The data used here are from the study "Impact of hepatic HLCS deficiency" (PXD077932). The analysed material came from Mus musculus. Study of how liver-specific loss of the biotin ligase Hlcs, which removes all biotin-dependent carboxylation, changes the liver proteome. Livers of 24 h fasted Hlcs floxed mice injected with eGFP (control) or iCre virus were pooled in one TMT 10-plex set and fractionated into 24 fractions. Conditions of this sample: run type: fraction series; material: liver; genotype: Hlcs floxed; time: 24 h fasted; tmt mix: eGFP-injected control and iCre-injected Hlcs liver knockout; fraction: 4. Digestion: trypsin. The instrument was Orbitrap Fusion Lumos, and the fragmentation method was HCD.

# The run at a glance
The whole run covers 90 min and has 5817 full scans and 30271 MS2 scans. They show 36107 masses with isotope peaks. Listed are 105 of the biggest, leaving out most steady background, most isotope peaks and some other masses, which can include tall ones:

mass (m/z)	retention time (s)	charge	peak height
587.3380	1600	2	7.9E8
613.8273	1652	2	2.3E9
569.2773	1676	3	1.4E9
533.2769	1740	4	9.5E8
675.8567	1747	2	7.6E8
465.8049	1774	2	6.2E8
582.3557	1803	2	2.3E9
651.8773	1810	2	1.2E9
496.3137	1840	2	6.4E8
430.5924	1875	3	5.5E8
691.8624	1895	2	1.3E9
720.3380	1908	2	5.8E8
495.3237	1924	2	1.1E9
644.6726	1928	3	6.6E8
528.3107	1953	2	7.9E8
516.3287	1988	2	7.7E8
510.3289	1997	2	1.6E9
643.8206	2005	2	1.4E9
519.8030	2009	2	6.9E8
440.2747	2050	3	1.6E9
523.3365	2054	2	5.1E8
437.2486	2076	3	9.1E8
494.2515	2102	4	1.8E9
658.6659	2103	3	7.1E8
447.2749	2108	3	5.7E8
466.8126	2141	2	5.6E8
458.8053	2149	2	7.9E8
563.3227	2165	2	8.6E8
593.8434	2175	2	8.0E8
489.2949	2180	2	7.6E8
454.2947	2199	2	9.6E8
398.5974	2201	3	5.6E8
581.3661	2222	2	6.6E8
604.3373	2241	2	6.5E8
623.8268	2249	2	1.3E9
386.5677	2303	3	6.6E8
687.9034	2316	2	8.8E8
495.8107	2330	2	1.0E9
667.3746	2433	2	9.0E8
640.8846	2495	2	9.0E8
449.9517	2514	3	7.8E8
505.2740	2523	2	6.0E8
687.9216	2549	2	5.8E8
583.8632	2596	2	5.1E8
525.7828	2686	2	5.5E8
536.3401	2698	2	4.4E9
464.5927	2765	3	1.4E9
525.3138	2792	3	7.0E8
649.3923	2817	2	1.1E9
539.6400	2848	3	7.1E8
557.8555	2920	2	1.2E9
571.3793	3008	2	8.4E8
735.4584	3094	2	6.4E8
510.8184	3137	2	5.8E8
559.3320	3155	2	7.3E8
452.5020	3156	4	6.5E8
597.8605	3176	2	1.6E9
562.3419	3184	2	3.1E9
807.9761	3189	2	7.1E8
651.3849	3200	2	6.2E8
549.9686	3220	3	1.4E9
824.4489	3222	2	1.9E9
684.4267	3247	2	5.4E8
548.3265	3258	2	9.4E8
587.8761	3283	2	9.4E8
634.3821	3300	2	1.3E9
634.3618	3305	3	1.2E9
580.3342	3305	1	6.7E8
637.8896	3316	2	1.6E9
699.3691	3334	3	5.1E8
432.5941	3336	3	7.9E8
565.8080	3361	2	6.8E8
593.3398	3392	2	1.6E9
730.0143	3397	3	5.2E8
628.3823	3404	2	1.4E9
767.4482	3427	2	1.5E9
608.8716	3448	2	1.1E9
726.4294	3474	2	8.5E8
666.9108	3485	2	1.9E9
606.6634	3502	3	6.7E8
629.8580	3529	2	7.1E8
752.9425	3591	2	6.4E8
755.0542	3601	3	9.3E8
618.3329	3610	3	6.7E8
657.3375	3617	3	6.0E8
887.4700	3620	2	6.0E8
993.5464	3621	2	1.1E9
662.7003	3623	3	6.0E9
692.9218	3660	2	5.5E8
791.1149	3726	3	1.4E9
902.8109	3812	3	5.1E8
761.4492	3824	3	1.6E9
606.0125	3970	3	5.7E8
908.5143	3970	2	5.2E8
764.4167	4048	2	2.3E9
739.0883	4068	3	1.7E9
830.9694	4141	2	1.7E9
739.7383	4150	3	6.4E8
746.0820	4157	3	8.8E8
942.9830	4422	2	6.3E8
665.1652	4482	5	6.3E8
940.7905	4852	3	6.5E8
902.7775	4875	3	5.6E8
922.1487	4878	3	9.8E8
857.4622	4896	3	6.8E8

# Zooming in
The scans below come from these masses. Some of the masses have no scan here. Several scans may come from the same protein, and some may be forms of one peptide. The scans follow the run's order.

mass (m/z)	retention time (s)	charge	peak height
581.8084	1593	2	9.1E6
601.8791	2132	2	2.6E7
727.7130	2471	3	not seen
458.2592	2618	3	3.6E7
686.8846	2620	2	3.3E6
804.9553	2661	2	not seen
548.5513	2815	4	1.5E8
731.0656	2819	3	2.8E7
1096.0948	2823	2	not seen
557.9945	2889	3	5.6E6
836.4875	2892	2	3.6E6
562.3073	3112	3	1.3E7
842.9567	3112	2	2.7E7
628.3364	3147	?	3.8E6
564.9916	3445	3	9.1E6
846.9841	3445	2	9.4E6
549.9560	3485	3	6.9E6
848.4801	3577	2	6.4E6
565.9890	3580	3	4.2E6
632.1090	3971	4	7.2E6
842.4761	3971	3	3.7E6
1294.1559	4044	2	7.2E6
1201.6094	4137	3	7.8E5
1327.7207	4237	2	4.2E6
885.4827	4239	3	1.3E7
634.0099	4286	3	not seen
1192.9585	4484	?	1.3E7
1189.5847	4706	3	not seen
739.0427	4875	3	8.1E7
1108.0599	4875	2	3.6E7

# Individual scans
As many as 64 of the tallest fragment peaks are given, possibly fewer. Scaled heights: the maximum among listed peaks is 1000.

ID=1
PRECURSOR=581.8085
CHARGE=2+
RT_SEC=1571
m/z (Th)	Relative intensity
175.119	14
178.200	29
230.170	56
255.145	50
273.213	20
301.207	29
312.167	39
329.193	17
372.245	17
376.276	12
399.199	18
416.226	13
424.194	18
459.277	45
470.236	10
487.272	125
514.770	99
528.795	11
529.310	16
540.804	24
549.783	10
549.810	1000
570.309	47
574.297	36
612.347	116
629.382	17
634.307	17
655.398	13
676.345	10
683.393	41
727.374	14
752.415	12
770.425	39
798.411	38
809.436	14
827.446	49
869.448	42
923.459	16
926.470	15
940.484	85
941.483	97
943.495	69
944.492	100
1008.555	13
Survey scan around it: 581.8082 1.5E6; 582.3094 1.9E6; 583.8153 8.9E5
Suggested sequence: [+229.1629]-AADM[+15.9949]LSGPR
Chance of being right: 0.99
Source protein: Delta-1-pyrroline-5-carboxylate dehydrogenase, mitochondrial (Aldh4a1, Q8CHT0)
What each peak is:
y1 +R 175.119
y3 +GP 329.193
y4 +S 416.226
y5 +L 529.310
y6 +M[+15.9949] 676.345
b1 +[+229.1629]-A 301.207
b2 +A 372.245
b3 +D 487.272
b4 +M[+15.9949] 634.307
y2-NH3 255.145
y3-NH3 312.167
y4-NH3 399.199
y6-CH4SO 612.347
y7-CH4SO 727.374
y8-CH4SO 798.411
b4-CH4SO 570.309
b5-CH4SO 683.393
b6-CH4SO 770.425
b7-CH4SO 827.446
a1 273.213
a3 459.277
precursor-CH4SO++ 549.810
tag ion 230.170

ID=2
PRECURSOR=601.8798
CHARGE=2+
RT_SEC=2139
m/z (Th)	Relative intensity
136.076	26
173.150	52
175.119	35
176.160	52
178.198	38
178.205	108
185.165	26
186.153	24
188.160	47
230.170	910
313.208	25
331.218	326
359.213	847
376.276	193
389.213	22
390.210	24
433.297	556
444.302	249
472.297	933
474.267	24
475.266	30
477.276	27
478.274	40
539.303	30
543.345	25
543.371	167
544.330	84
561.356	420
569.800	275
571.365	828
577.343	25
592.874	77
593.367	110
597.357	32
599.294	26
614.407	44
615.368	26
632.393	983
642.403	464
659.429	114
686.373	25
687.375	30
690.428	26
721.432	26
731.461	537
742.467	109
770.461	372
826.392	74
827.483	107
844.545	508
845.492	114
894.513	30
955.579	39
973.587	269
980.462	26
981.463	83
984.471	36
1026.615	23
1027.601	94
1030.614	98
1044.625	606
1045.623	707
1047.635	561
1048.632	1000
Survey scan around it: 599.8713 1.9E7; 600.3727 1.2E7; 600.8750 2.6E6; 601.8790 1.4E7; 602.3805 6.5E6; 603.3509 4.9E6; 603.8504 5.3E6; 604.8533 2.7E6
Suggested sequence: [+229.1629]-ELVAQGK[+229.1629]
Chance of being right: 0.99
Source protein: Talin-1 (Tln1, P26039) (or a close relative)
What each peak is:
y1 +K[+229.1629] 376.276
y2 +G 433.297
y3 +Q 561.356
y4 +A 632.393
y5 +V 731.461
y6 +L 844.545
b1 +[+229.1629]-E 359.213
b2 +L 472.297
b3 +V 571.365
b4 +A 642.403
b5 +Q 770.461
b6 +G 827.483
y3-H2O 543.345
y3-NH3 544.330
y4-NH3 615.368
a1 331.218
a2 444.302
a3 543.371
a4 614.407
a5 742.467
precursor-H2O++ 592.874
precursor-NH3++ 593.367
tag ion 230.170

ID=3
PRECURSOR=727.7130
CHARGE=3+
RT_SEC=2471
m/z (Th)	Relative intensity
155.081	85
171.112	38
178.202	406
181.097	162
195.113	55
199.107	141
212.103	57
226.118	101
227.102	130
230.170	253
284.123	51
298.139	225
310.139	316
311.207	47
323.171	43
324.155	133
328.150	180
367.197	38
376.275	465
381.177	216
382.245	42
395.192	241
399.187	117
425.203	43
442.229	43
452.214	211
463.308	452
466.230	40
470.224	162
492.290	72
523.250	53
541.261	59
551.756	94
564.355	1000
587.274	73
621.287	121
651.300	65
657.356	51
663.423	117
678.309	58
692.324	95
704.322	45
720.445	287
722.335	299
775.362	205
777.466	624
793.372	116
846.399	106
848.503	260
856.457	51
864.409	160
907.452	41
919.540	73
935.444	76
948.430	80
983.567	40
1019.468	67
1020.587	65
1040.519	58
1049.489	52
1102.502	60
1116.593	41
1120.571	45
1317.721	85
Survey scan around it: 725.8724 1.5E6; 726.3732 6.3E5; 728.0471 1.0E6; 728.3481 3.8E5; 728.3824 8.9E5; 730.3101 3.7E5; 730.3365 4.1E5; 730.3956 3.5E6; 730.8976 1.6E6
Suggested sequence: AAPTEPPEAPEATAAGGVTSK[+229.1629]
Chance of being right: 0.99
Source protein: Triokinase/FMN cyclase (Tkfc, Q8VC30)
What each peak is:
y1 +K[+229.1629] 376.275
y2 +S 463.308
y3 +T 564.355
y4 +V 663.423
y5 +G 720.445
y6 +G 777.466
y7 +A 848.503
y8 +A 919.540
y9 +T 1020.587
y12 +PEA 1317.721
y16++ 856.457
b5 470.224
b8 +PPE 793.372
b9 +A 864.409
b4-H2O 323.171
b5-H2O 452.214
b8-H2O 775.362
b9-H2O 846.399
a5 442.229
int PT-CO 171.112
int PT-H2O 181.097
int PP 195.113
int PT 199.107
int EP 227.102
int PEA 298.139
int PTE-H2O 310.139
int EPP 324.155
int PTE 328.150
int PPEA 395.192
int APTE 399.187
int PTEP 425.203
int PEATAA 541.261
int PPEAPE 621.287
int PTEPPE 651.300
tag ion 230.170

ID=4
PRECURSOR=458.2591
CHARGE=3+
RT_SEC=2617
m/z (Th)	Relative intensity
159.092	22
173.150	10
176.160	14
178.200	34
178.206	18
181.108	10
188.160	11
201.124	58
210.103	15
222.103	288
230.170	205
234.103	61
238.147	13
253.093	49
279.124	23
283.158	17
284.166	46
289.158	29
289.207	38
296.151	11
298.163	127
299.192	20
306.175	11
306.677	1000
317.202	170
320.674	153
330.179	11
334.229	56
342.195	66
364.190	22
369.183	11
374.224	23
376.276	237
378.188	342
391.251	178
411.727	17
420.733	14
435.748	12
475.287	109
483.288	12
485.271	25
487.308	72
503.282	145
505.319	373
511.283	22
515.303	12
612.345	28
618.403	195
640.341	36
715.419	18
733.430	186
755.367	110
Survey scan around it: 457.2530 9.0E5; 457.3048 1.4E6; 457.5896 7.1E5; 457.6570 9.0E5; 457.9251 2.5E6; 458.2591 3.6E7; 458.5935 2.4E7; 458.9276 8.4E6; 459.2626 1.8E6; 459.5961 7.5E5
Suggested sequence: [+229.1629]-SWHDIEK[+229.1629]
Chance of being right: 0.99
Source protein: Protein transport protein Sec23A (Sec23a, Q01405) (or a close relative)
What each peak is:
y1 +K[+229.1629] 376.276
y2 +E 505.319
y3 +I 618.403
y4 +D 733.430
y5++ +H 435.748
b1 +[+229.1629]-S 317.202
b2 +W 503.282
b3 +H 640.341
b3++ 320.674
b4 +D 755.367
b4++ 378.188
y2-H2O 487.308
y4-H2O 715.419
b2-H2O 485.271
b4-H2O++ 369.183
a1 289.207
a2 475.287
a3 612.345
int HD 253.093
W immonium 159.092
tag ion 230.170

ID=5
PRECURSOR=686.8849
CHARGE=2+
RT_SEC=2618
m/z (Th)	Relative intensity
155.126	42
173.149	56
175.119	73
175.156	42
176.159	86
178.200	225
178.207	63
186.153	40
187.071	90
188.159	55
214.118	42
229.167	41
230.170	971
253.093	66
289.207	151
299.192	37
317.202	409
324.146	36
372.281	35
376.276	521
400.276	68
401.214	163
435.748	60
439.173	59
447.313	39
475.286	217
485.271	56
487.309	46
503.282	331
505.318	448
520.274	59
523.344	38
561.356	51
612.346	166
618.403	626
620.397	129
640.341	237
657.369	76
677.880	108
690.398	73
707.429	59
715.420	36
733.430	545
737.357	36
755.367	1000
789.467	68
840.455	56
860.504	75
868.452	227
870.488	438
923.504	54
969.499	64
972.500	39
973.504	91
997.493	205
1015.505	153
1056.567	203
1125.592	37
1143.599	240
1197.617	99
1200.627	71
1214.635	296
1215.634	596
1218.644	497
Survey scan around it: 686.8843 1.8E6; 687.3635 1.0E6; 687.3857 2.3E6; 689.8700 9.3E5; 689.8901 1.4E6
The same neutral mass as scan 4, at another charge and at about the same time. Recurring here: that scan's b2, b3, b4, y1, y2, y3, y4 and y5++.
Suggested sequence: [+229.1629]-SWHDIEK[+229.1629]
Chance of being right: 0.99
Source protein: Protein transport protein Sec23A (Sec23a, Q01405) (or a close relative)
What each peak is:
y1 +K[+229.1629] 376.276
y2 +E 505.318
y3 +I 618.403
y4 +D 733.430
y5 +H 870.488
y5++ 435.748
y6 +W 1056.567
b1 +[+229.1629]-S 317.202
b2 +W 503.282
b3 +H 640.341
b4 +D 755.367
b5 +I 868.452
b6 +E 997.493
y2-H2O 487.309
y4-H2O 715.420
y6-NH3++ 520.274
b2-H2O 485.271
b4-H2O 737.357
a1 289.207
a2 475.286
a3 612.346
a5 840.455
a6 969.499
precursor-H2O++ 677.880
int HD 253.093
int WH 324.146
int WHD 439.173
tag ion 230.170

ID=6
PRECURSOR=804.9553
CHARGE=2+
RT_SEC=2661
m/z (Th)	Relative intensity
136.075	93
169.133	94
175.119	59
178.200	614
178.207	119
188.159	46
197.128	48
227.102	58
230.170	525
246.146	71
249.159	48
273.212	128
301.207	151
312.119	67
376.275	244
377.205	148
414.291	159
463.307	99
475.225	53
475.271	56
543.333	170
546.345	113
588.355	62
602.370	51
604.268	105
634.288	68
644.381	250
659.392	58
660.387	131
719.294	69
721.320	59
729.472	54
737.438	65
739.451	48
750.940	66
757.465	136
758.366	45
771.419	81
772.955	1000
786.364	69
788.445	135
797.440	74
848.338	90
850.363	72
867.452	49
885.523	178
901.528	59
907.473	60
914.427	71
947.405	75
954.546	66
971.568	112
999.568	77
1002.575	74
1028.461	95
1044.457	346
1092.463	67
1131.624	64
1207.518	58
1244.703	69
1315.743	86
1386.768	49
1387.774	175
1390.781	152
Suggested sequence: [+229.1629]-ALETIQNM[+15.9949]SK[+229.1629]
Chance of being right: 0.99
Source protein: 26S proteasome non-ATPase regulatory subunit 11 (Psmd11, Q8BG32)
What each peak is:
y1 +K[+229.1629] 376.275
y2 +S 463.307
b1 +[+229.1629]-A 301.207
b2 +L 414.291
b3 +E 543.333
b4 +T 644.381
b5 +I 757.465
b6 +Q 885.523
b7 +N 999.568
y3-CH4SO 546.345
y4-CH4SO 660.387
y5-CH4SO 788.445
y6-CH4SO 901.528
y7-CH4SO 1002.575
y8-CH4SO 1131.624
y9-CH4SO 1244.703
b5-H2O 739.451
a1 273.212
a5 729.472
a7 971.568
precursor-CH4SO++ 772.955
tag ion 230.170

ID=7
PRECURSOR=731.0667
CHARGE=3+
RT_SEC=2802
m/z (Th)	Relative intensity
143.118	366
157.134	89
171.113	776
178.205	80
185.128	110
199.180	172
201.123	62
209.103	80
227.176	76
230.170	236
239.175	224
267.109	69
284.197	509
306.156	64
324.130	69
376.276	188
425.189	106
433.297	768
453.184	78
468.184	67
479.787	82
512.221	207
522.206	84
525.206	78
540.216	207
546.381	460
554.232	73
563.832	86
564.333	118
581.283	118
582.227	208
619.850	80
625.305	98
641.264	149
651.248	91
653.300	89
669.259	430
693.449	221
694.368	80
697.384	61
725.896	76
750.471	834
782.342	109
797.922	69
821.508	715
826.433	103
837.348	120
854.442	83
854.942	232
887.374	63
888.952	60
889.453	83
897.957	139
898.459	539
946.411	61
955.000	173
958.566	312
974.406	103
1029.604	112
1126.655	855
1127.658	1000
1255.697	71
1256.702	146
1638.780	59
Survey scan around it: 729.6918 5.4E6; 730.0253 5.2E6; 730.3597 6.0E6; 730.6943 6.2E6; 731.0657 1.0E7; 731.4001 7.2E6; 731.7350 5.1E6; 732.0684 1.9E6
Suggested sequence: VALLSGGGSGHEPAHAGFIGK[+229.1629]
Chance of being right: 0.99
Source protein: Triokinase/FMN cyclase (Tkfc, Q8VC30)
What each peak is:
y1 +K[+229.1629] 376.276
y2 +G 433.297
y3 +I 546.381
y4 +F 693.449
y5 +G 750.471
y6 +A 821.508
y7 +H 958.566
y7++ 479.787
y8 +A 1029.604
y9 +P 1126.655
y9++ 563.832
y10 +E 1255.697
y16++ 854.442
y17++ +S 897.957
b2 +VA 171.113
b3 +L 284.197
y17-H2O++ 888.952
a2 143.118
int AL-CO 157.134
int AL 185.128
int LL-CO 199.180
int LS 201.123
int AH 209.103
int LL 227.176
int HE 267.109
int PAH 306.156
int GHE 324.130
int PAHAGF 581.283
tag ion 230.170
y9++ iso1 564.333
y17-H2O++ iso1 889.453
y9 iso1 1127.658

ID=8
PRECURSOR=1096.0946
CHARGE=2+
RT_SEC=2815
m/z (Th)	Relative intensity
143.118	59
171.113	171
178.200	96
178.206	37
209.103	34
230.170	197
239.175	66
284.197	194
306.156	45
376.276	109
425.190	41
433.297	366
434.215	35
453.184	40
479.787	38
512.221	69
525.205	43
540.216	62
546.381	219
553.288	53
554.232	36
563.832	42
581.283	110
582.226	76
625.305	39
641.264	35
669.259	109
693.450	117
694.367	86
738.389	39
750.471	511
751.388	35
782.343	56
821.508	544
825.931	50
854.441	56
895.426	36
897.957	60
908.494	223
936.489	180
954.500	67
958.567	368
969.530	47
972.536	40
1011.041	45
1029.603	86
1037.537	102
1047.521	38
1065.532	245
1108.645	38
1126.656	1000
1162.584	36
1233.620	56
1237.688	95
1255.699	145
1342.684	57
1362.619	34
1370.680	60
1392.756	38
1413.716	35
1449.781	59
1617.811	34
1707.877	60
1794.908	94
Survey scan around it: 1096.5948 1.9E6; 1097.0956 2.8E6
The same neutral mass as scan 7, at another charge and at about the same time. The peaks in common include that scan's y5, y6, y7, y8, y9, y10, y16++ and y17++.
Suggested sequence: VALLSGGGSGHEPAHAGFIGK[+229.1629]
Chance of being right: 0.99
Source protein: Triokinase/FMN cyclase (Tkfc, Q8VC30)
What each peak is:
y1 +K[+229.1629] 376.276
y2 +G 433.297
y3 +I 546.381
y4 +F 693.450
y5 +G 750.471
y6 +A 821.508
y7 +H 958.567
y8 +A 1029.603
y9 +P 1126.656
y10 +E 1255.699
y11 +H 1392.756
y12 +G 1449.781
y15++ +GGS 825.931
y16 +G 1707.877
y16++ 854.441
y17 +S 1794.908
y17++ 897.957
y18++ +L 954.500
y19++ +L 1011.041
b2 +VA 171.113
b3 +L 284.197
b11 936.489
b12 +E 1065.532
b13 +P 1162.584
b14 +A 1233.620
b15 +H 1370.680
y10-H2O 1237.688
b12-H2O 1047.521
a2 143.118
a11 908.494
a12 1037.537
a15 1342.684
int AH 209.103
int PAH 306.156
int PAHAG 434.215
int PAHAGF 581.283
tag ion 230.170

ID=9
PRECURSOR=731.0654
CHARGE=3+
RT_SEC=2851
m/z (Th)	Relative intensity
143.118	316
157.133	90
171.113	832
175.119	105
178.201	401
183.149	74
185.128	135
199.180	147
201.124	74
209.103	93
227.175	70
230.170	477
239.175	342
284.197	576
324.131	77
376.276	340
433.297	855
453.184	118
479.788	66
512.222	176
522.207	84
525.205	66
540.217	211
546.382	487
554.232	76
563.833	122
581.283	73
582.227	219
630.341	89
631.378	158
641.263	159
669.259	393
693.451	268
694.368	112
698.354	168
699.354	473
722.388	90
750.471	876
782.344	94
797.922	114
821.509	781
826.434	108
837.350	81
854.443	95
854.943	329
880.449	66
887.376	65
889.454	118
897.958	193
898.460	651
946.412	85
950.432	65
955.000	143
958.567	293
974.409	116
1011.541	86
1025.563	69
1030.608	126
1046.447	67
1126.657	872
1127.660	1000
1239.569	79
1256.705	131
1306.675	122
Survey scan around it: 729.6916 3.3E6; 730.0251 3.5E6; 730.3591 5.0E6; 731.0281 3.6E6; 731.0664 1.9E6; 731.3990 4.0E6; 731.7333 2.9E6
The same neutral mass as scan 8, in a different charge state. Recurring here: that scan's y3, y4, y5, y6, y7, y9, y16++ and y17++.
Suggested sequence: VALLSGGGSGHEPAHAGFIGK[+229.1629]
Chance of being right: 0.99
Source protein: Triokinase/FMN cyclase (Tkfc, Q8VC30)
What each peak is:
y1 +K[+229.1629] 376.276
y2 +G 433.297
y3 +I 546.382
y4 +F 693.451
y5 +G 750.471
y6 +A 821.509
y7 +H 958.567
y7++ 479.788
y9 +PA 1126.657
y9++ 563.833
y16++ 854.443
y17++ +S 897.958
b2 +VA 171.113
b3 +L 284.197
a2 143.118
int AL-CO 157.133
int AL 185.128
int LL-CO 199.180
int LS 201.124
int AH 209.103
int LL 227.175
int GHE 324.131
int PAHAGF 581.283
tag ion 230.170
y9 iso1 1127.660

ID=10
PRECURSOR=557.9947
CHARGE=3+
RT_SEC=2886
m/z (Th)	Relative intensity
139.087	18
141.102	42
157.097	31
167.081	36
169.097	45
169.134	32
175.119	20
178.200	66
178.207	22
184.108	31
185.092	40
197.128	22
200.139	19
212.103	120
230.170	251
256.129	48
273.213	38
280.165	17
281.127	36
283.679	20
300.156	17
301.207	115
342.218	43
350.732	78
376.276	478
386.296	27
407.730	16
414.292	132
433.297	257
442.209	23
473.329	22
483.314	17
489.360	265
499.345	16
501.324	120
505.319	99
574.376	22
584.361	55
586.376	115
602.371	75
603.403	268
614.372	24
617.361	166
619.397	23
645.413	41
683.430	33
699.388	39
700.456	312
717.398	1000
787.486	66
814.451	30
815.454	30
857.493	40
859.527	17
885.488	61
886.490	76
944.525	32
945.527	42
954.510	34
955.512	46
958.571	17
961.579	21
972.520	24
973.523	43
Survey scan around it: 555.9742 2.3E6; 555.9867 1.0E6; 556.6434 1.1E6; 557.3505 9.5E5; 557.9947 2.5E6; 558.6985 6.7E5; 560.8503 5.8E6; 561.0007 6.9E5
Suggested sequence: [+229.1629]-ALSTDPASPNLK[+229.1629]
Chance of being right: 0.99
Source protein: Talin-1 (Tln1, P26039)
What each peak is:
y1 +K[+229.1629] 376.276
y2 +L 489.360
y3 +N 603.403
y4 +P 700.456
y4++ 350.732
y5 +S 787.486
b1 +[+229.1629]-A 301.207
b2 +L 414.292
b3 +S 501.324
b4 +T 602.371
b5 +D 717.398
b6 +P 814.451
b7 +A 885.488
b8 +S 972.520
y3-NH3 586.376
y4-NH3 683.430
y4-NH3++ 342.218
b3-H2O 483.314
b4-H2O 584.361
b5-H2O 699.388
b8-H2O 954.510
a1 273.213
a2 386.296
a3 473.329
a4 574.376
a7 857.493
a8 944.525
int PA-CO 141.102
int SP-CO 157.097
int SP-H2O 167.081
int PA 169.097
int PN-CO 184.108
int SP 185.092
int PN 212.103
int PAS 256.129
tag ion 230.170
b6 iso1 815.454

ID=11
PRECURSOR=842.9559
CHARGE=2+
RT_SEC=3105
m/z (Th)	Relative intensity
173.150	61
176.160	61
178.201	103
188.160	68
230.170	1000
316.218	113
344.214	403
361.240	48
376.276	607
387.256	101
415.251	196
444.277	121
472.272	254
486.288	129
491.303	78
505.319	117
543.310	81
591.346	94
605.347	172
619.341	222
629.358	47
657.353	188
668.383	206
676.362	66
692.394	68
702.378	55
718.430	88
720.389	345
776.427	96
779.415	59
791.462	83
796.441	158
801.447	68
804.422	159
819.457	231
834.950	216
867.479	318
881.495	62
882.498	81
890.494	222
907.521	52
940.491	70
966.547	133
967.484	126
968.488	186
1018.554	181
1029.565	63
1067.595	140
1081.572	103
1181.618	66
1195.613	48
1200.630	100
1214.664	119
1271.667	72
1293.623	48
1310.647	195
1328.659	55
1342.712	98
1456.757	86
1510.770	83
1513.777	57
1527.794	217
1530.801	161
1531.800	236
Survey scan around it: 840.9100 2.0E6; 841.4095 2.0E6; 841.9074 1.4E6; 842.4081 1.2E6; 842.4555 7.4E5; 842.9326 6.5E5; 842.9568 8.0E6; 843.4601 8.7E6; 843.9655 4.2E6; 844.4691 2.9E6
Suggested sequence: [+229.1629]-NAAGNFYINDK[+229.1629]
Chance of being right: 0.99
Source protein: Delta-1-pyrroline-5-carboxylate dehydrogenase, mitochondrial (Aldh4a1, Q8CHT0)
What each peak is:
y1 +K[+229.1629] 376.276
y2 +D 491.303
y3 +N 605.347
y4 +I 718.430
y5 +Y 881.495
b1 +[+229.1629]-N 344.214
b2 +A 415.251
b3 +A 486.288
b4 +G 543.310
b5 +N 657.353
b6 +F 804.422
b7 +Y 967.484
y8-H2O 1181.618
a1 316.218
a2 387.256
a5 629.358
a6 776.427
tag ion 230.170

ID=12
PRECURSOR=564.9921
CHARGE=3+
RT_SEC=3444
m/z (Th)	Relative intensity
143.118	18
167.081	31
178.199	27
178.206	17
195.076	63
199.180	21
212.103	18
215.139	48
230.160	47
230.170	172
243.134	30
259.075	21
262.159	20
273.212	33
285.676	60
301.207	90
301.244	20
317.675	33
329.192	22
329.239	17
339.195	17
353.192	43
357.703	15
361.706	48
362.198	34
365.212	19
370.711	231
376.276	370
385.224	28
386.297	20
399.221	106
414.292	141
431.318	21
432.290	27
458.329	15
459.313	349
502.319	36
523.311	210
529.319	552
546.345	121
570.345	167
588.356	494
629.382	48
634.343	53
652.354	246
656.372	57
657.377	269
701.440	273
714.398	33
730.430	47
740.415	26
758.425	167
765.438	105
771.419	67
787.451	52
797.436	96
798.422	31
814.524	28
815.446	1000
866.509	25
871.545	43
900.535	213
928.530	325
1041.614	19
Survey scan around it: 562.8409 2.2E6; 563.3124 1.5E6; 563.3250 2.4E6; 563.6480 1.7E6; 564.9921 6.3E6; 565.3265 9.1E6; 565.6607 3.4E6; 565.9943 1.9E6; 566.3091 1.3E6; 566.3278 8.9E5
Suggested sequence: [+229.1629]-ALDQTGLLEM[+15.9949]K[+229.1629]
Chance of being right: 0.99
Source protein: Protein transport protein Sec23A (Sec23a, Q01405) (or a close relative)
What each peak is:
y1 +K[+229.1629] 376.276
y2 +M[+15.9949] 523.311
y2++ 262.159
y3 +E 652.354
y4 +L 765.438
b1 +[+229.1629]-A 301.207
b2 +L 414.292
b3 +D 529.319
b4 +Q 657.377
b5 +T 758.425
b6 +G 815.446
b7 +L 928.530
b8 +L 1041.614
y2-CH4SO 459.313
y2-CH4SO++ 230.160
y3-CH4SO 588.356
y3-H2O 634.343
y3-H2O++ 317.675
y4-CH4SO 701.440
y5-CH4SO 814.524
y6-CH4SO 871.545
b5-H2O 740.415
b6-H2O 797.436
b6-NH3 798.422
a1 273.212
a2 386.297
a4 629.382
a5 730.430
a6 787.451
a7 900.535
int LE-CO 215.139
int LE 243.134
tag ion 230.170

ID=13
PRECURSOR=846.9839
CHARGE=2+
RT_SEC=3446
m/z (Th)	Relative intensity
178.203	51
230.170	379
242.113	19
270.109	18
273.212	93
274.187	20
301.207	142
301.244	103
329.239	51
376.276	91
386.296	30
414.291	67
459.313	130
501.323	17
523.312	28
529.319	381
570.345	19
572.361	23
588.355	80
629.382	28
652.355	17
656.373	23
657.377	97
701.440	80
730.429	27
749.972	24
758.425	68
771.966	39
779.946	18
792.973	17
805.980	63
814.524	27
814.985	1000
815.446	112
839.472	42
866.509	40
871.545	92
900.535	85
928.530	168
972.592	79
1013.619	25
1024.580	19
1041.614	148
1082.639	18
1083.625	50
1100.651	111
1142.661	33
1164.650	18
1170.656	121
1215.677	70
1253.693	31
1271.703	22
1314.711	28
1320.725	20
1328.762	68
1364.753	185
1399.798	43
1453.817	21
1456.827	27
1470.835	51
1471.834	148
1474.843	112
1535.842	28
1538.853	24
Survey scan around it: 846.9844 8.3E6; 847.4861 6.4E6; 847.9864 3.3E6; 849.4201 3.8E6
The same neutral mass as scan 12, in a different charge state and at about the same time. Recurring here: scan 12's b4, b5, b6, b7, b8, y1, y2 and y3.
Suggested sequence: [+229.1629]-ALDQTGLLEM[+15.9949]K[+229.1629]
Chance of being right: 0.99
Source protein: Protein transport protein Sec23A (Sec23a, Q01405) (or a close relative)
What each peak is:
y1 +K[+229.1629] 376.276
y2 +M[+15.9949] 523.312
y3 +E 652.355
y8 1164.650
b1 +[+229.1629]-A 301.207
b2 +L 414.291
b3 +D 529.319
b4 +Q 657.377
b5 +T 758.425
b6 +G 815.446
b7 +L 928.530
b8 +L 1041.614
b9 +E 1170.656
y2-CH4SO 459.313
y3-CH4SO 588.355
y4-CH4SO 701.440
y5-CH4SO 814.524
y6-CH4SO 871.545
y7-CH4SO 972.592
y8-CH4SO 1100.651
y9-CH4SO 1215.677
y10-CH4SO 1328.762
b8-NH3 1024.580
b10-CH4SO 1253.693
a1 273.212
a2 386.296
a3 501.323
a4 629.382
a5 730.429
a7 900.535
a8 1013.619
a9 1142.661
precursor-CH4SO++ 814.985
tag ion 230.170

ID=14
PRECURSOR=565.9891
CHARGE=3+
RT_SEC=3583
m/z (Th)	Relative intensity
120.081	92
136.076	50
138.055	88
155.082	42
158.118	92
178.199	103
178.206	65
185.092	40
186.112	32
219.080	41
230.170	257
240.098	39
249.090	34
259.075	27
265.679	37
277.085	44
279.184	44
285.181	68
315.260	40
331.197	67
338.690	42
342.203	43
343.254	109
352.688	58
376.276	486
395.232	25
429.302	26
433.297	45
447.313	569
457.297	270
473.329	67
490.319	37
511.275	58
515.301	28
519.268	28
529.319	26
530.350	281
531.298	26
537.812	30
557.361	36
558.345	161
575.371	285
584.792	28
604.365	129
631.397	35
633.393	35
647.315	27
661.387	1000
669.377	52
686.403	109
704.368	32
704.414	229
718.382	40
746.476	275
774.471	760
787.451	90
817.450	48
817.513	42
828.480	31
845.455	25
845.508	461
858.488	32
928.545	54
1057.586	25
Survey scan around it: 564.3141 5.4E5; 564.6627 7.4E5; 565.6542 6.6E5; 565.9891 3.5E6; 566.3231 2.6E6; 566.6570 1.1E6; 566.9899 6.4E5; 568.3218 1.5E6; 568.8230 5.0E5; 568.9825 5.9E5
Suggested sequence: [+229.1629]-LNFGLAM[+15.9949]EQAK[+229.1629]
Chance of being right: 0.99
Source protein: Triokinase/FMN cyclase (Tkfc, Q8VC30)
What each peak is:
y1 +K[+229.1629] 376.276
y2 +A 447.313
y3 +Q 575.371
y4 +E 704.414
b1 +[+229.1629]-L 343.254
b2 +N 457.297
b3 +F 604.365
b4 +G 661.387
b5 +L 774.471
b6 +A 845.508
y3-H2O 557.361
y3-NH3 558.345
y4-H2O 686.403
y5-CH4SO 787.451
y6-CH4SO 858.488
b6-NH3 828.480
b7-CH4SO 928.545
b8-CH4SO 1057.586
a1 315.260
a2 429.302
a4 633.393
a5 746.476
a6 817.513
int AM[+15.9949] 219.080
int M[+15.9949]E-CO 249.090
int M[+15.9949]E-H2O 259.075
int M[+15.9949]E 277.085
F immonium 120.081
tag ion 230.170

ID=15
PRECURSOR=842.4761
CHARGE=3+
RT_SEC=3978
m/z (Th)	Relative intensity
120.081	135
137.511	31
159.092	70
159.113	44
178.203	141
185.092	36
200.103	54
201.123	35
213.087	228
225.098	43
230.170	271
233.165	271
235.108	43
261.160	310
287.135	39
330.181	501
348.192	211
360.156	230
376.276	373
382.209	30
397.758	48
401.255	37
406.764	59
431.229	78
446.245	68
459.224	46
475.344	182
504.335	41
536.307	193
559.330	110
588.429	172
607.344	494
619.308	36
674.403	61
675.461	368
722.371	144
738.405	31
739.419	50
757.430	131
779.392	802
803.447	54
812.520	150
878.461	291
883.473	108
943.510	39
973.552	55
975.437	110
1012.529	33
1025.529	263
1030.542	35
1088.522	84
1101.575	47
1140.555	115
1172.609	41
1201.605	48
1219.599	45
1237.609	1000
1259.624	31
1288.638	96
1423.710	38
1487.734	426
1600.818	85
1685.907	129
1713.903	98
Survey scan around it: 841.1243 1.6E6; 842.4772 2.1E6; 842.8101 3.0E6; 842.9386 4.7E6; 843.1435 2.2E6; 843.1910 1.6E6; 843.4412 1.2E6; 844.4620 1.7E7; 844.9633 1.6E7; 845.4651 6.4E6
Suggested sequence: AQSLLSTDREASIDILHSIVK[+229.1629]
Chance of being right: 0.99
Source protein: 26S proteasome non-ATPase regulatory subunit 11 (Psmd11, Q8BG32)
What each peak is:
y1 +K[+229.1629] 376.276
y2 +V 475.344
y3 +I 588.429
y4 +S 675.461
y5 +H 812.520
y5++ 406.764
b2 +AQ 200.103
b3 +S 287.135
b12 1259.624
b14 +ID 1487.734
b15 +I 1600.818
b16 +L 1713.903
y5-H2O++ 397.758
b4-H2O 382.209
a16 1685.907
tag ion 230.170

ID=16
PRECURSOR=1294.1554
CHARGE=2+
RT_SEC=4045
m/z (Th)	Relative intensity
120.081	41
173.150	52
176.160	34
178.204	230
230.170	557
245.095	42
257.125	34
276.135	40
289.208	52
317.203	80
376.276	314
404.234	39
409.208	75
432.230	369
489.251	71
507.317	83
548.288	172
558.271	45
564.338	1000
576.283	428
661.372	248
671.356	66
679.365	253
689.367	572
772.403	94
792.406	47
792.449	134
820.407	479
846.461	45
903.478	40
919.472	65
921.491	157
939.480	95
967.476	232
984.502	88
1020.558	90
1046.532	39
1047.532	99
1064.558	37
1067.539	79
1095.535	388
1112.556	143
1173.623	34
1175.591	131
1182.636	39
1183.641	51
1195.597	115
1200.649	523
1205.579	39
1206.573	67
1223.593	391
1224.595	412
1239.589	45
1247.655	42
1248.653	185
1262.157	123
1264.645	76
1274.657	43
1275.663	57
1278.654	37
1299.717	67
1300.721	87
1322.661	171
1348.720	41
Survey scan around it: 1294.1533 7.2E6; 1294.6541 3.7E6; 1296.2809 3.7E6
Suggested sequence: none found

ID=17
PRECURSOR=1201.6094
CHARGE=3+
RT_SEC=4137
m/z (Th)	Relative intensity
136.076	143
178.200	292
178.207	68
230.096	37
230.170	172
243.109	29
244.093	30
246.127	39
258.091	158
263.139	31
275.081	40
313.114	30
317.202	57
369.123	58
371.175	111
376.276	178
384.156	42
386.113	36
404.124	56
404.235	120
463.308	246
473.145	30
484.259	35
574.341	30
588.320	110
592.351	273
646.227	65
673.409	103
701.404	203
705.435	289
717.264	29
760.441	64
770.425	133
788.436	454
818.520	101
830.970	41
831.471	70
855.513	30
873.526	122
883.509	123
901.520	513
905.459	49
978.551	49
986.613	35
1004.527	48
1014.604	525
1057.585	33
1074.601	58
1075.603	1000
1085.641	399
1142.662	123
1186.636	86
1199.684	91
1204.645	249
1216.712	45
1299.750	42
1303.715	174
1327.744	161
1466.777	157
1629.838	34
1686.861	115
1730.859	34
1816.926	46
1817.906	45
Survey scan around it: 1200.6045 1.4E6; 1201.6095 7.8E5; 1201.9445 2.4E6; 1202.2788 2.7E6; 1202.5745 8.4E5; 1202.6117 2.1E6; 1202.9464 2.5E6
Suggested sequence: [+229.1629]-SSPSLSILAGGQC[+57.0215]NESVGYYVEPC[+57.0215]IIESK[+229.1629]
Chance of being right: 0.99
Source protein: Delta-1-pyrroline-5-carboxylate dehydrogenase, mitochondrial (Aldh4a1, Q8CHT0)
What each peak is:
y1 +K[+229.1629] 376.276
y2 +S 463.308
y3 +E 592.351
y4 +I 705.435
y5 +I 818.520
y6 +C[+57.0215] 978.551
y7 +P 1075.603
y8 +E 1204.645
y9 +V 1303.715
y10 +Y 1466.777
y11 +Y 1629.838
y12 +G 1686.861
b1 +[+229.1629]-S 317.202
b2 +S 404.235
b4 +PS 588.320
b5 +L 701.404
b6 +S 788.436
b7 +I 901.520
b8 +L 1014.604
b9 +A 1085.641
b10 +G 1142.662
b11 +G 1199.684
b12 +Q 1327.744
b15 +C[+57.0215]NE 1730.859
b16 +S 1817.906
y3-H2O 574.341
y7-H2O 1057.585
y8-H2O 1186.636
b6-H2O 770.425
b7-H2O 883.509
a5 673.409
a6 760.441
a7 873.526
a8 986.613
a12 1299.750
int PC[+57.0215]-CO 230.096
int GGQ 243.109
int NE 244.093
int PC[+57.0215] 258.091
int YV 263.139
int C[+57.0215]N 275.081
int PC[+57.0215]I 371.175
int GYY 384.156
int C[+57.0215]NE-H2O 386.113
int C[+57.0215]NE 404.124
int PC[+57.0215]II 484.259
Y immonium 136.076
tag ion 230.170

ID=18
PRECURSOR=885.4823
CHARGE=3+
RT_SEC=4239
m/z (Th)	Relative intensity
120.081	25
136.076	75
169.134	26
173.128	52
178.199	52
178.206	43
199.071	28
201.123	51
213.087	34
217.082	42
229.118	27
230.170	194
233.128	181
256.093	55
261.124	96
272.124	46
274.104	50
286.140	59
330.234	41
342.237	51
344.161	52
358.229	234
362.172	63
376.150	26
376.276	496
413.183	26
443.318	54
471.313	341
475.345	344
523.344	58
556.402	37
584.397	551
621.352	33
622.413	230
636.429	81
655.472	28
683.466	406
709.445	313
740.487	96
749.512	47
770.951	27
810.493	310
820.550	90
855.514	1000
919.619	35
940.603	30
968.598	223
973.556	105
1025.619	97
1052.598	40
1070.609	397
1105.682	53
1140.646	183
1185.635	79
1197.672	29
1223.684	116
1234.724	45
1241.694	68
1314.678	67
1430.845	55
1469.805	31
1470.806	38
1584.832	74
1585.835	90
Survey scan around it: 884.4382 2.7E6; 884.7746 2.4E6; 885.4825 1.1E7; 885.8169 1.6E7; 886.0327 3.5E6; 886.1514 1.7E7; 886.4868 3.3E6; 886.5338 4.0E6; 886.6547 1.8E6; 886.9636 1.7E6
Suggested sequence: [+229.1629]-QILVGDIGDTVEDPYTSFVK[+229.1629]
Chance of being right: 0.99
Source protein: Cofilin-2 (Cfl2, P45591)
What each peak is:
y1 +K[+229.1629] 376.276
y2 +V 475.345
y3 +F 622.413
y4 +S 709.445
y5 +T 810.493
y6 +Y 973.556
y7 +P 1070.609
y8 +D 1185.635
y9 +E 1314.678
b1 +[+229.1629]-Q 358.229
b2 +I 471.313
b3 +L 584.397
b4 +V 683.466
b5 +G 740.487
b6 +D 855.514
b7 +I 968.598
b8 +G 1025.619
b9 +D 1140.646
b10 +T 1241.694
b12 +VE 1469.805
b13 +D 1584.832
y7-H2O 1052.598
b10-H2O 1223.684
a1 330.234
a2 443.318
a3 556.402
a4 655.472
a7 940.603
int TV-CO 173.128
int DT-H2O 199.071
int TV 201.123
int DP 213.087
int DT 217.082
int DI 229.118
int PY-CO 233.128
int GDT-H2O 256.093
int PY 261.124
int VGD 272.124
int GDT 274.104
int GDI 286.140
int PYT-H2O 344.161
int PYT 362.172
int DPY 376.150
F immonium 120.081
Y immonium 136.076
tag ion 230.170
b12 iso1 1470.806
b13 iso1 1585.835

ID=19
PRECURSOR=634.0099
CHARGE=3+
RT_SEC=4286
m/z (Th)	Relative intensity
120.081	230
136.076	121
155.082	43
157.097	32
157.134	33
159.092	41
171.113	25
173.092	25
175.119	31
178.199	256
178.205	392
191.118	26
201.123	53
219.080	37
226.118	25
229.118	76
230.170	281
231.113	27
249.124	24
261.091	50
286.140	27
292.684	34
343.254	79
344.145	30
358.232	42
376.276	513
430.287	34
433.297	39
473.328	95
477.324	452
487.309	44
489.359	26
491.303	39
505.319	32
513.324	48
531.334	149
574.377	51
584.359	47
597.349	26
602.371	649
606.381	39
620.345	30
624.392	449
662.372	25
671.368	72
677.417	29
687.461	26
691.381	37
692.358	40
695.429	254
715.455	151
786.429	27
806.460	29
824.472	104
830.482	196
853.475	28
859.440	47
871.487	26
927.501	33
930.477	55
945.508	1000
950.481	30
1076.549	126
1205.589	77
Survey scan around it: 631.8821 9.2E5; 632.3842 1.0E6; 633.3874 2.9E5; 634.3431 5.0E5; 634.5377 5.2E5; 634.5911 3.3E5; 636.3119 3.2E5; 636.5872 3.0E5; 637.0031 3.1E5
Suggested sequence: [+229.1629]-ISTAIDDMEAFTK[+229.1629]
Chance of being right: 0.99
Source protein: Deoxynucleoside triphosphate triphosphohydrolase SAMHD1 (Samhd1, Q60710)
What each peak is:
y1 +K[+229.1629] 376.276
y2 +T 477.324
y3 +F 624.392
y4 +A 695.429
y5 +E 824.472
b1 +[+229.1629]-I 343.254
b2 +S 430.287
b3 +T 531.334
b4 +A 602.371
b5 +I 715.455
b6 +D 830.482
b7 +D 945.508
b8 +M 1076.549
b9 +E 1205.589
y3-H2O 606.381
y4-H2O 677.417
y5-H2O 806.460
b3-H2O 513.324
b4-H2O 584.359
b7-H2O 927.501
a4 574.377
a5 687.461
int TA-H2O 155.082
int TA 173.092
int ID-CO 201.123
int ID 229.118
int FT-H2O 231.113
int FT 249.124
int ME 261.091
int IDD 344.145
F immonium 120.081
tag ion 230.170

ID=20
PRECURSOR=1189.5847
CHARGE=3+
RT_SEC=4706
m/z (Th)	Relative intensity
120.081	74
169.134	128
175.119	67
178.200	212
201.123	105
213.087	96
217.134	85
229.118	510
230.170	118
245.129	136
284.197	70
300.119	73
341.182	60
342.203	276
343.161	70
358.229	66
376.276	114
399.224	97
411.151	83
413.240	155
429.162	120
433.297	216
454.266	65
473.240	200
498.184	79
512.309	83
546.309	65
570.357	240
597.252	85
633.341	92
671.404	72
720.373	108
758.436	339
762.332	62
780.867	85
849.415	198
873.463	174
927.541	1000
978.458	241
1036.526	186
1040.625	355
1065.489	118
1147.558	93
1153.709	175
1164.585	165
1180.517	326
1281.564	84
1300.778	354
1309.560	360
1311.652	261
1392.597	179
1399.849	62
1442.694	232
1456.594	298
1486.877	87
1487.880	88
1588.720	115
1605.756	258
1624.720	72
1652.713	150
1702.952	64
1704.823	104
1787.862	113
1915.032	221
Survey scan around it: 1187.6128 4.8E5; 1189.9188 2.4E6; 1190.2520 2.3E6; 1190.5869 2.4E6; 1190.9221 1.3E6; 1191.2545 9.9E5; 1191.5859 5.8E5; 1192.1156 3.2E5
Suggested sequence: [+229.1629]-QTSSSEESDEM[+15.9949]PVPDSESVFIIPGSVLLWR
Chance of being right: 0.99
Source protein: Oxysterol-binding protein-related protein 1 (Osbpl1a, Q91XL9)
What each peak is:
y1 +R 175.119
y8 927.541
y9 +I 1040.625
y10 +I 1153.709
y11 +F 1300.778
y12 +V 1399.849
y13 +S 1486.877
y15 +SE 1702.952
y17 +PD 1915.032
b1 +[+229.1629]-Q 358.229
b3 +TS 546.309
b4 +S 633.341
b5 +S 720.373
b6 +E 849.415
b7 +E 978.458
b8 +S 1065.489
b9 +D 1180.517
b10 +E 1309.560
b11 +M[+15.9949] 1456.594
b13 +PV 1652.713
y9-NH3++ 512.309
b11-CH4SO 1392.597
b13-CH4SO 1588.720
a10 1281.564
a13 1624.720
int PD 213.087
int PDS 300.119
int PGSV 341.182
int PDSE 429.162
int PGSVL 454.266
F immonium 120.081
tag ion 230.170
y13 iso1 1487.880

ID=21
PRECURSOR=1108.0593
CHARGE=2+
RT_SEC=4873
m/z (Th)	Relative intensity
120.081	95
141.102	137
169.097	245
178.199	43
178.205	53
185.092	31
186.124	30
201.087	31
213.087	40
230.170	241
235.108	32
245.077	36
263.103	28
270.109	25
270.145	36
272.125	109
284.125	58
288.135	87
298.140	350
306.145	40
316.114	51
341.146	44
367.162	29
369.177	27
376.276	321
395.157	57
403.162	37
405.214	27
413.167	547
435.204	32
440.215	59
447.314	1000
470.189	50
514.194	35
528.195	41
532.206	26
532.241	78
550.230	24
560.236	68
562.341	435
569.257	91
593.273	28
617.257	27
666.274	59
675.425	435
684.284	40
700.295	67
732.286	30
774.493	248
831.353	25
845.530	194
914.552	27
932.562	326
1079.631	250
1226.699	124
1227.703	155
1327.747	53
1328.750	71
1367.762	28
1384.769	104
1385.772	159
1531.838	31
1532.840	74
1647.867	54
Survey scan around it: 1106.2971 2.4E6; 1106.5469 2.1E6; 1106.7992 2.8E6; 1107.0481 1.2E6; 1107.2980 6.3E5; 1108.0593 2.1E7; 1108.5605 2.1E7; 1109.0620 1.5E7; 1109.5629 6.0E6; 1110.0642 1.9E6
Suggested sequence: VGDPAEDFGTFFSAVIDAK[+229.1629]
Chance of being right: 0.99
Source protein: Delta-1-pyrroline-5-carboxylate dehydrogenase, mitochondrial (Aldh4a1, Q8CHT0)
What each peak is:
y1 +K[+229.1629] 376.276
y2 +A 447.314
y3 +D 562.341
y4 +I 675.425
y5 +V 774.493
y6 +A 845.530
y7 +S 932.562
y8 +F 1079.631
y9 +F 1226.699
y10 +T 1327.747
y11 +G 1384.769
y12 +F 1531.838
b3 +VGD 272.125
b4 +P 369.177
b5 +A 440.215
b6 +E 569.257
b7 +D 684.284
b8 +F 831.353
y7-H2O 914.552
b7-H2O 666.274
int PA-CO 141.102
int PA 169.097
int DP-CO 185.092
int AE 201.087
int DP 213.087
int FS 235.108
int ED 245.077
int DF 263.103
int GDP 270.109
int DPA 284.125
int FGT-H2O 288.135
int PAE 298.140
int FGT 306.145
int AED 316.114
int GDPA 341.146
int FSAV 405.214
int DPAE 413.167
int PAEDF 560.236
int PAEDFG 617.257
F immonium 120.081
tag ion 230.170
y9 iso1 1227.703
y10 iso1 1328.750
y11 iso1 1385.772

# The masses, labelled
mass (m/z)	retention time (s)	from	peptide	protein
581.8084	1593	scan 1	[+229.1629]-AADM[+15.9949]LSGPR	Aldh4a1
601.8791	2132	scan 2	[+229.1629]-ELVAQGK[+229.1629]	Tln1 (or a close relative)
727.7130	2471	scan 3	AAPTEPPEAPEATAAGGVTSK[+229.1629]	Tkfc
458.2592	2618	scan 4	[+229.1629]-SWHDIEK[+229.1629]	Sec23a (or a close relative)
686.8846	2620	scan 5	[+229.1629]-SWHDIEK[+229.1629]	Sec23a (or a close relative)
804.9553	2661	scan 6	[+229.1629]-ALETIQNM[+15.9949]SK[+229.1629]	Psmd11
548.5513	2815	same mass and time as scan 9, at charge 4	VALLSGGGSGHEPAHAGFIGK[+229.1629]	Tkfc
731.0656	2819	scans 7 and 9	VALLSGGGSGHEPAHAGFIGK[+229.1629]	Tkfc
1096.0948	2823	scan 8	VALLSGGGSGHEPAHAGFIGK[+229.1629]	Tkfc
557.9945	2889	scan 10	[+229.1629]-ALSTDPASPNLK[+229.1629]	Tln1
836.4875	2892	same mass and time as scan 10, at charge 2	[+229.1629]-ALSTDPASPNLK[+229.1629]	Tln1
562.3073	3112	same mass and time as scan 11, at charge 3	[+229.1629]-NAAGNFYINDK[+229.1629]	Aldh4a1
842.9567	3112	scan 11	[+229.1629]-NAAGNFYINDK[+229.1629]	Aldh4a1
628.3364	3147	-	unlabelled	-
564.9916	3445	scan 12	[+229.1629]-ALDQTGLLEM[+15.9949]K[+229.1629]	Sec23a (or a close relative)
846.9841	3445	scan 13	[+229.1629]-ALDQTGLLEM[+15.9949]K[+229.1629]	Sec23a (or a close relative)
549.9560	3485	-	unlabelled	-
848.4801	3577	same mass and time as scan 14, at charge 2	[+229.1629]-LNFGLAM[+15.9949]EQAK[+229.1629]	Tkfc
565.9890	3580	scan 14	[+229.1629]-LNFGLAM[+15.9949]EQAK[+229.1629]	Tkfc
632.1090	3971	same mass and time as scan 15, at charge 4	AQSLLSTDREASIDILHSIVK[+229.1629]	Psmd11
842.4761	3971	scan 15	AQSLLSTDREASIDILHSIVK[+229.1629]	Psmd11
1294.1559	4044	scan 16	unlabelled	-
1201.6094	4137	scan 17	[+229.1629]-SSPSLSILAGGQC[+57.0215]NESVGYYVEPC[+57.0215]IIESK[+229.1629]	Aldh4a1
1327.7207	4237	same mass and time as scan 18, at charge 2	[+229.1629]-QILVGDIGDTVEDPYTSFVK[+229.1629]	Cfl2
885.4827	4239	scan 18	[+229.1629]-QILVGDIGDTVEDPYTSFVK[+229.1629]	Cfl2
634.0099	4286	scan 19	[+229.1629]-ISTAIDDMEAFTK[+229.1629]	Samhd1
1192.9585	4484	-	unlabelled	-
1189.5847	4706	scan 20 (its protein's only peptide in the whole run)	[+229.1629]-QTSSSEESDEM[+15.9949]PVPDSESVFIIPGSVLLWR	Osbpl1a (rests on one peptide)
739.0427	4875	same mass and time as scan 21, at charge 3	VGDPAEDFGTFFSAVIDAK[+229.1629]	Aldh4a1
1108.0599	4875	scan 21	VGDPAEDFGTFFSAVIDAK[+229.1629]	Aldh4a1

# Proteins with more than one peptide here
- Scans 1, 11, 17 and 21: 4 peptides of Delta-1-pyrroline-5-carboxylate dehydrogenase, mitochondrial (Aldh4a1, Q8CHT0). These scans cover residues 130-138, 376-394, 408-436 and 498-508 of its 562 residues.
- Scans 2 and 10: 2 peptides of Talin-1 (Tln1, P26039). These scans cover residues 1321-1332 and 2369-2375 of its 2541 residues. 1 of the peptides could also come from a close relative.
- Scans 3, 7, 8, 9 and 14: 3 peptides of Triokinase/FMN cyclase (Tkfc, Q8VC30). These scans cover residues 49-69, 116-126 and 352-372 of its 578 residues.
- Scans 4, 5, 12 and 13: 2 peptides of Protein transport protein Sec23A (Sec23a, Q01405). These scans cover residues 312-318 and 351-361 of its 765 residues. Each could also come from a close relative.
- Scans 6 and 15: 2 peptides of 26S proteasome non-ATPase regulatory subunit 11 (Psmd11, Q8BG32). These scans cover residues 12-32 and 400-409 of its 422 residues.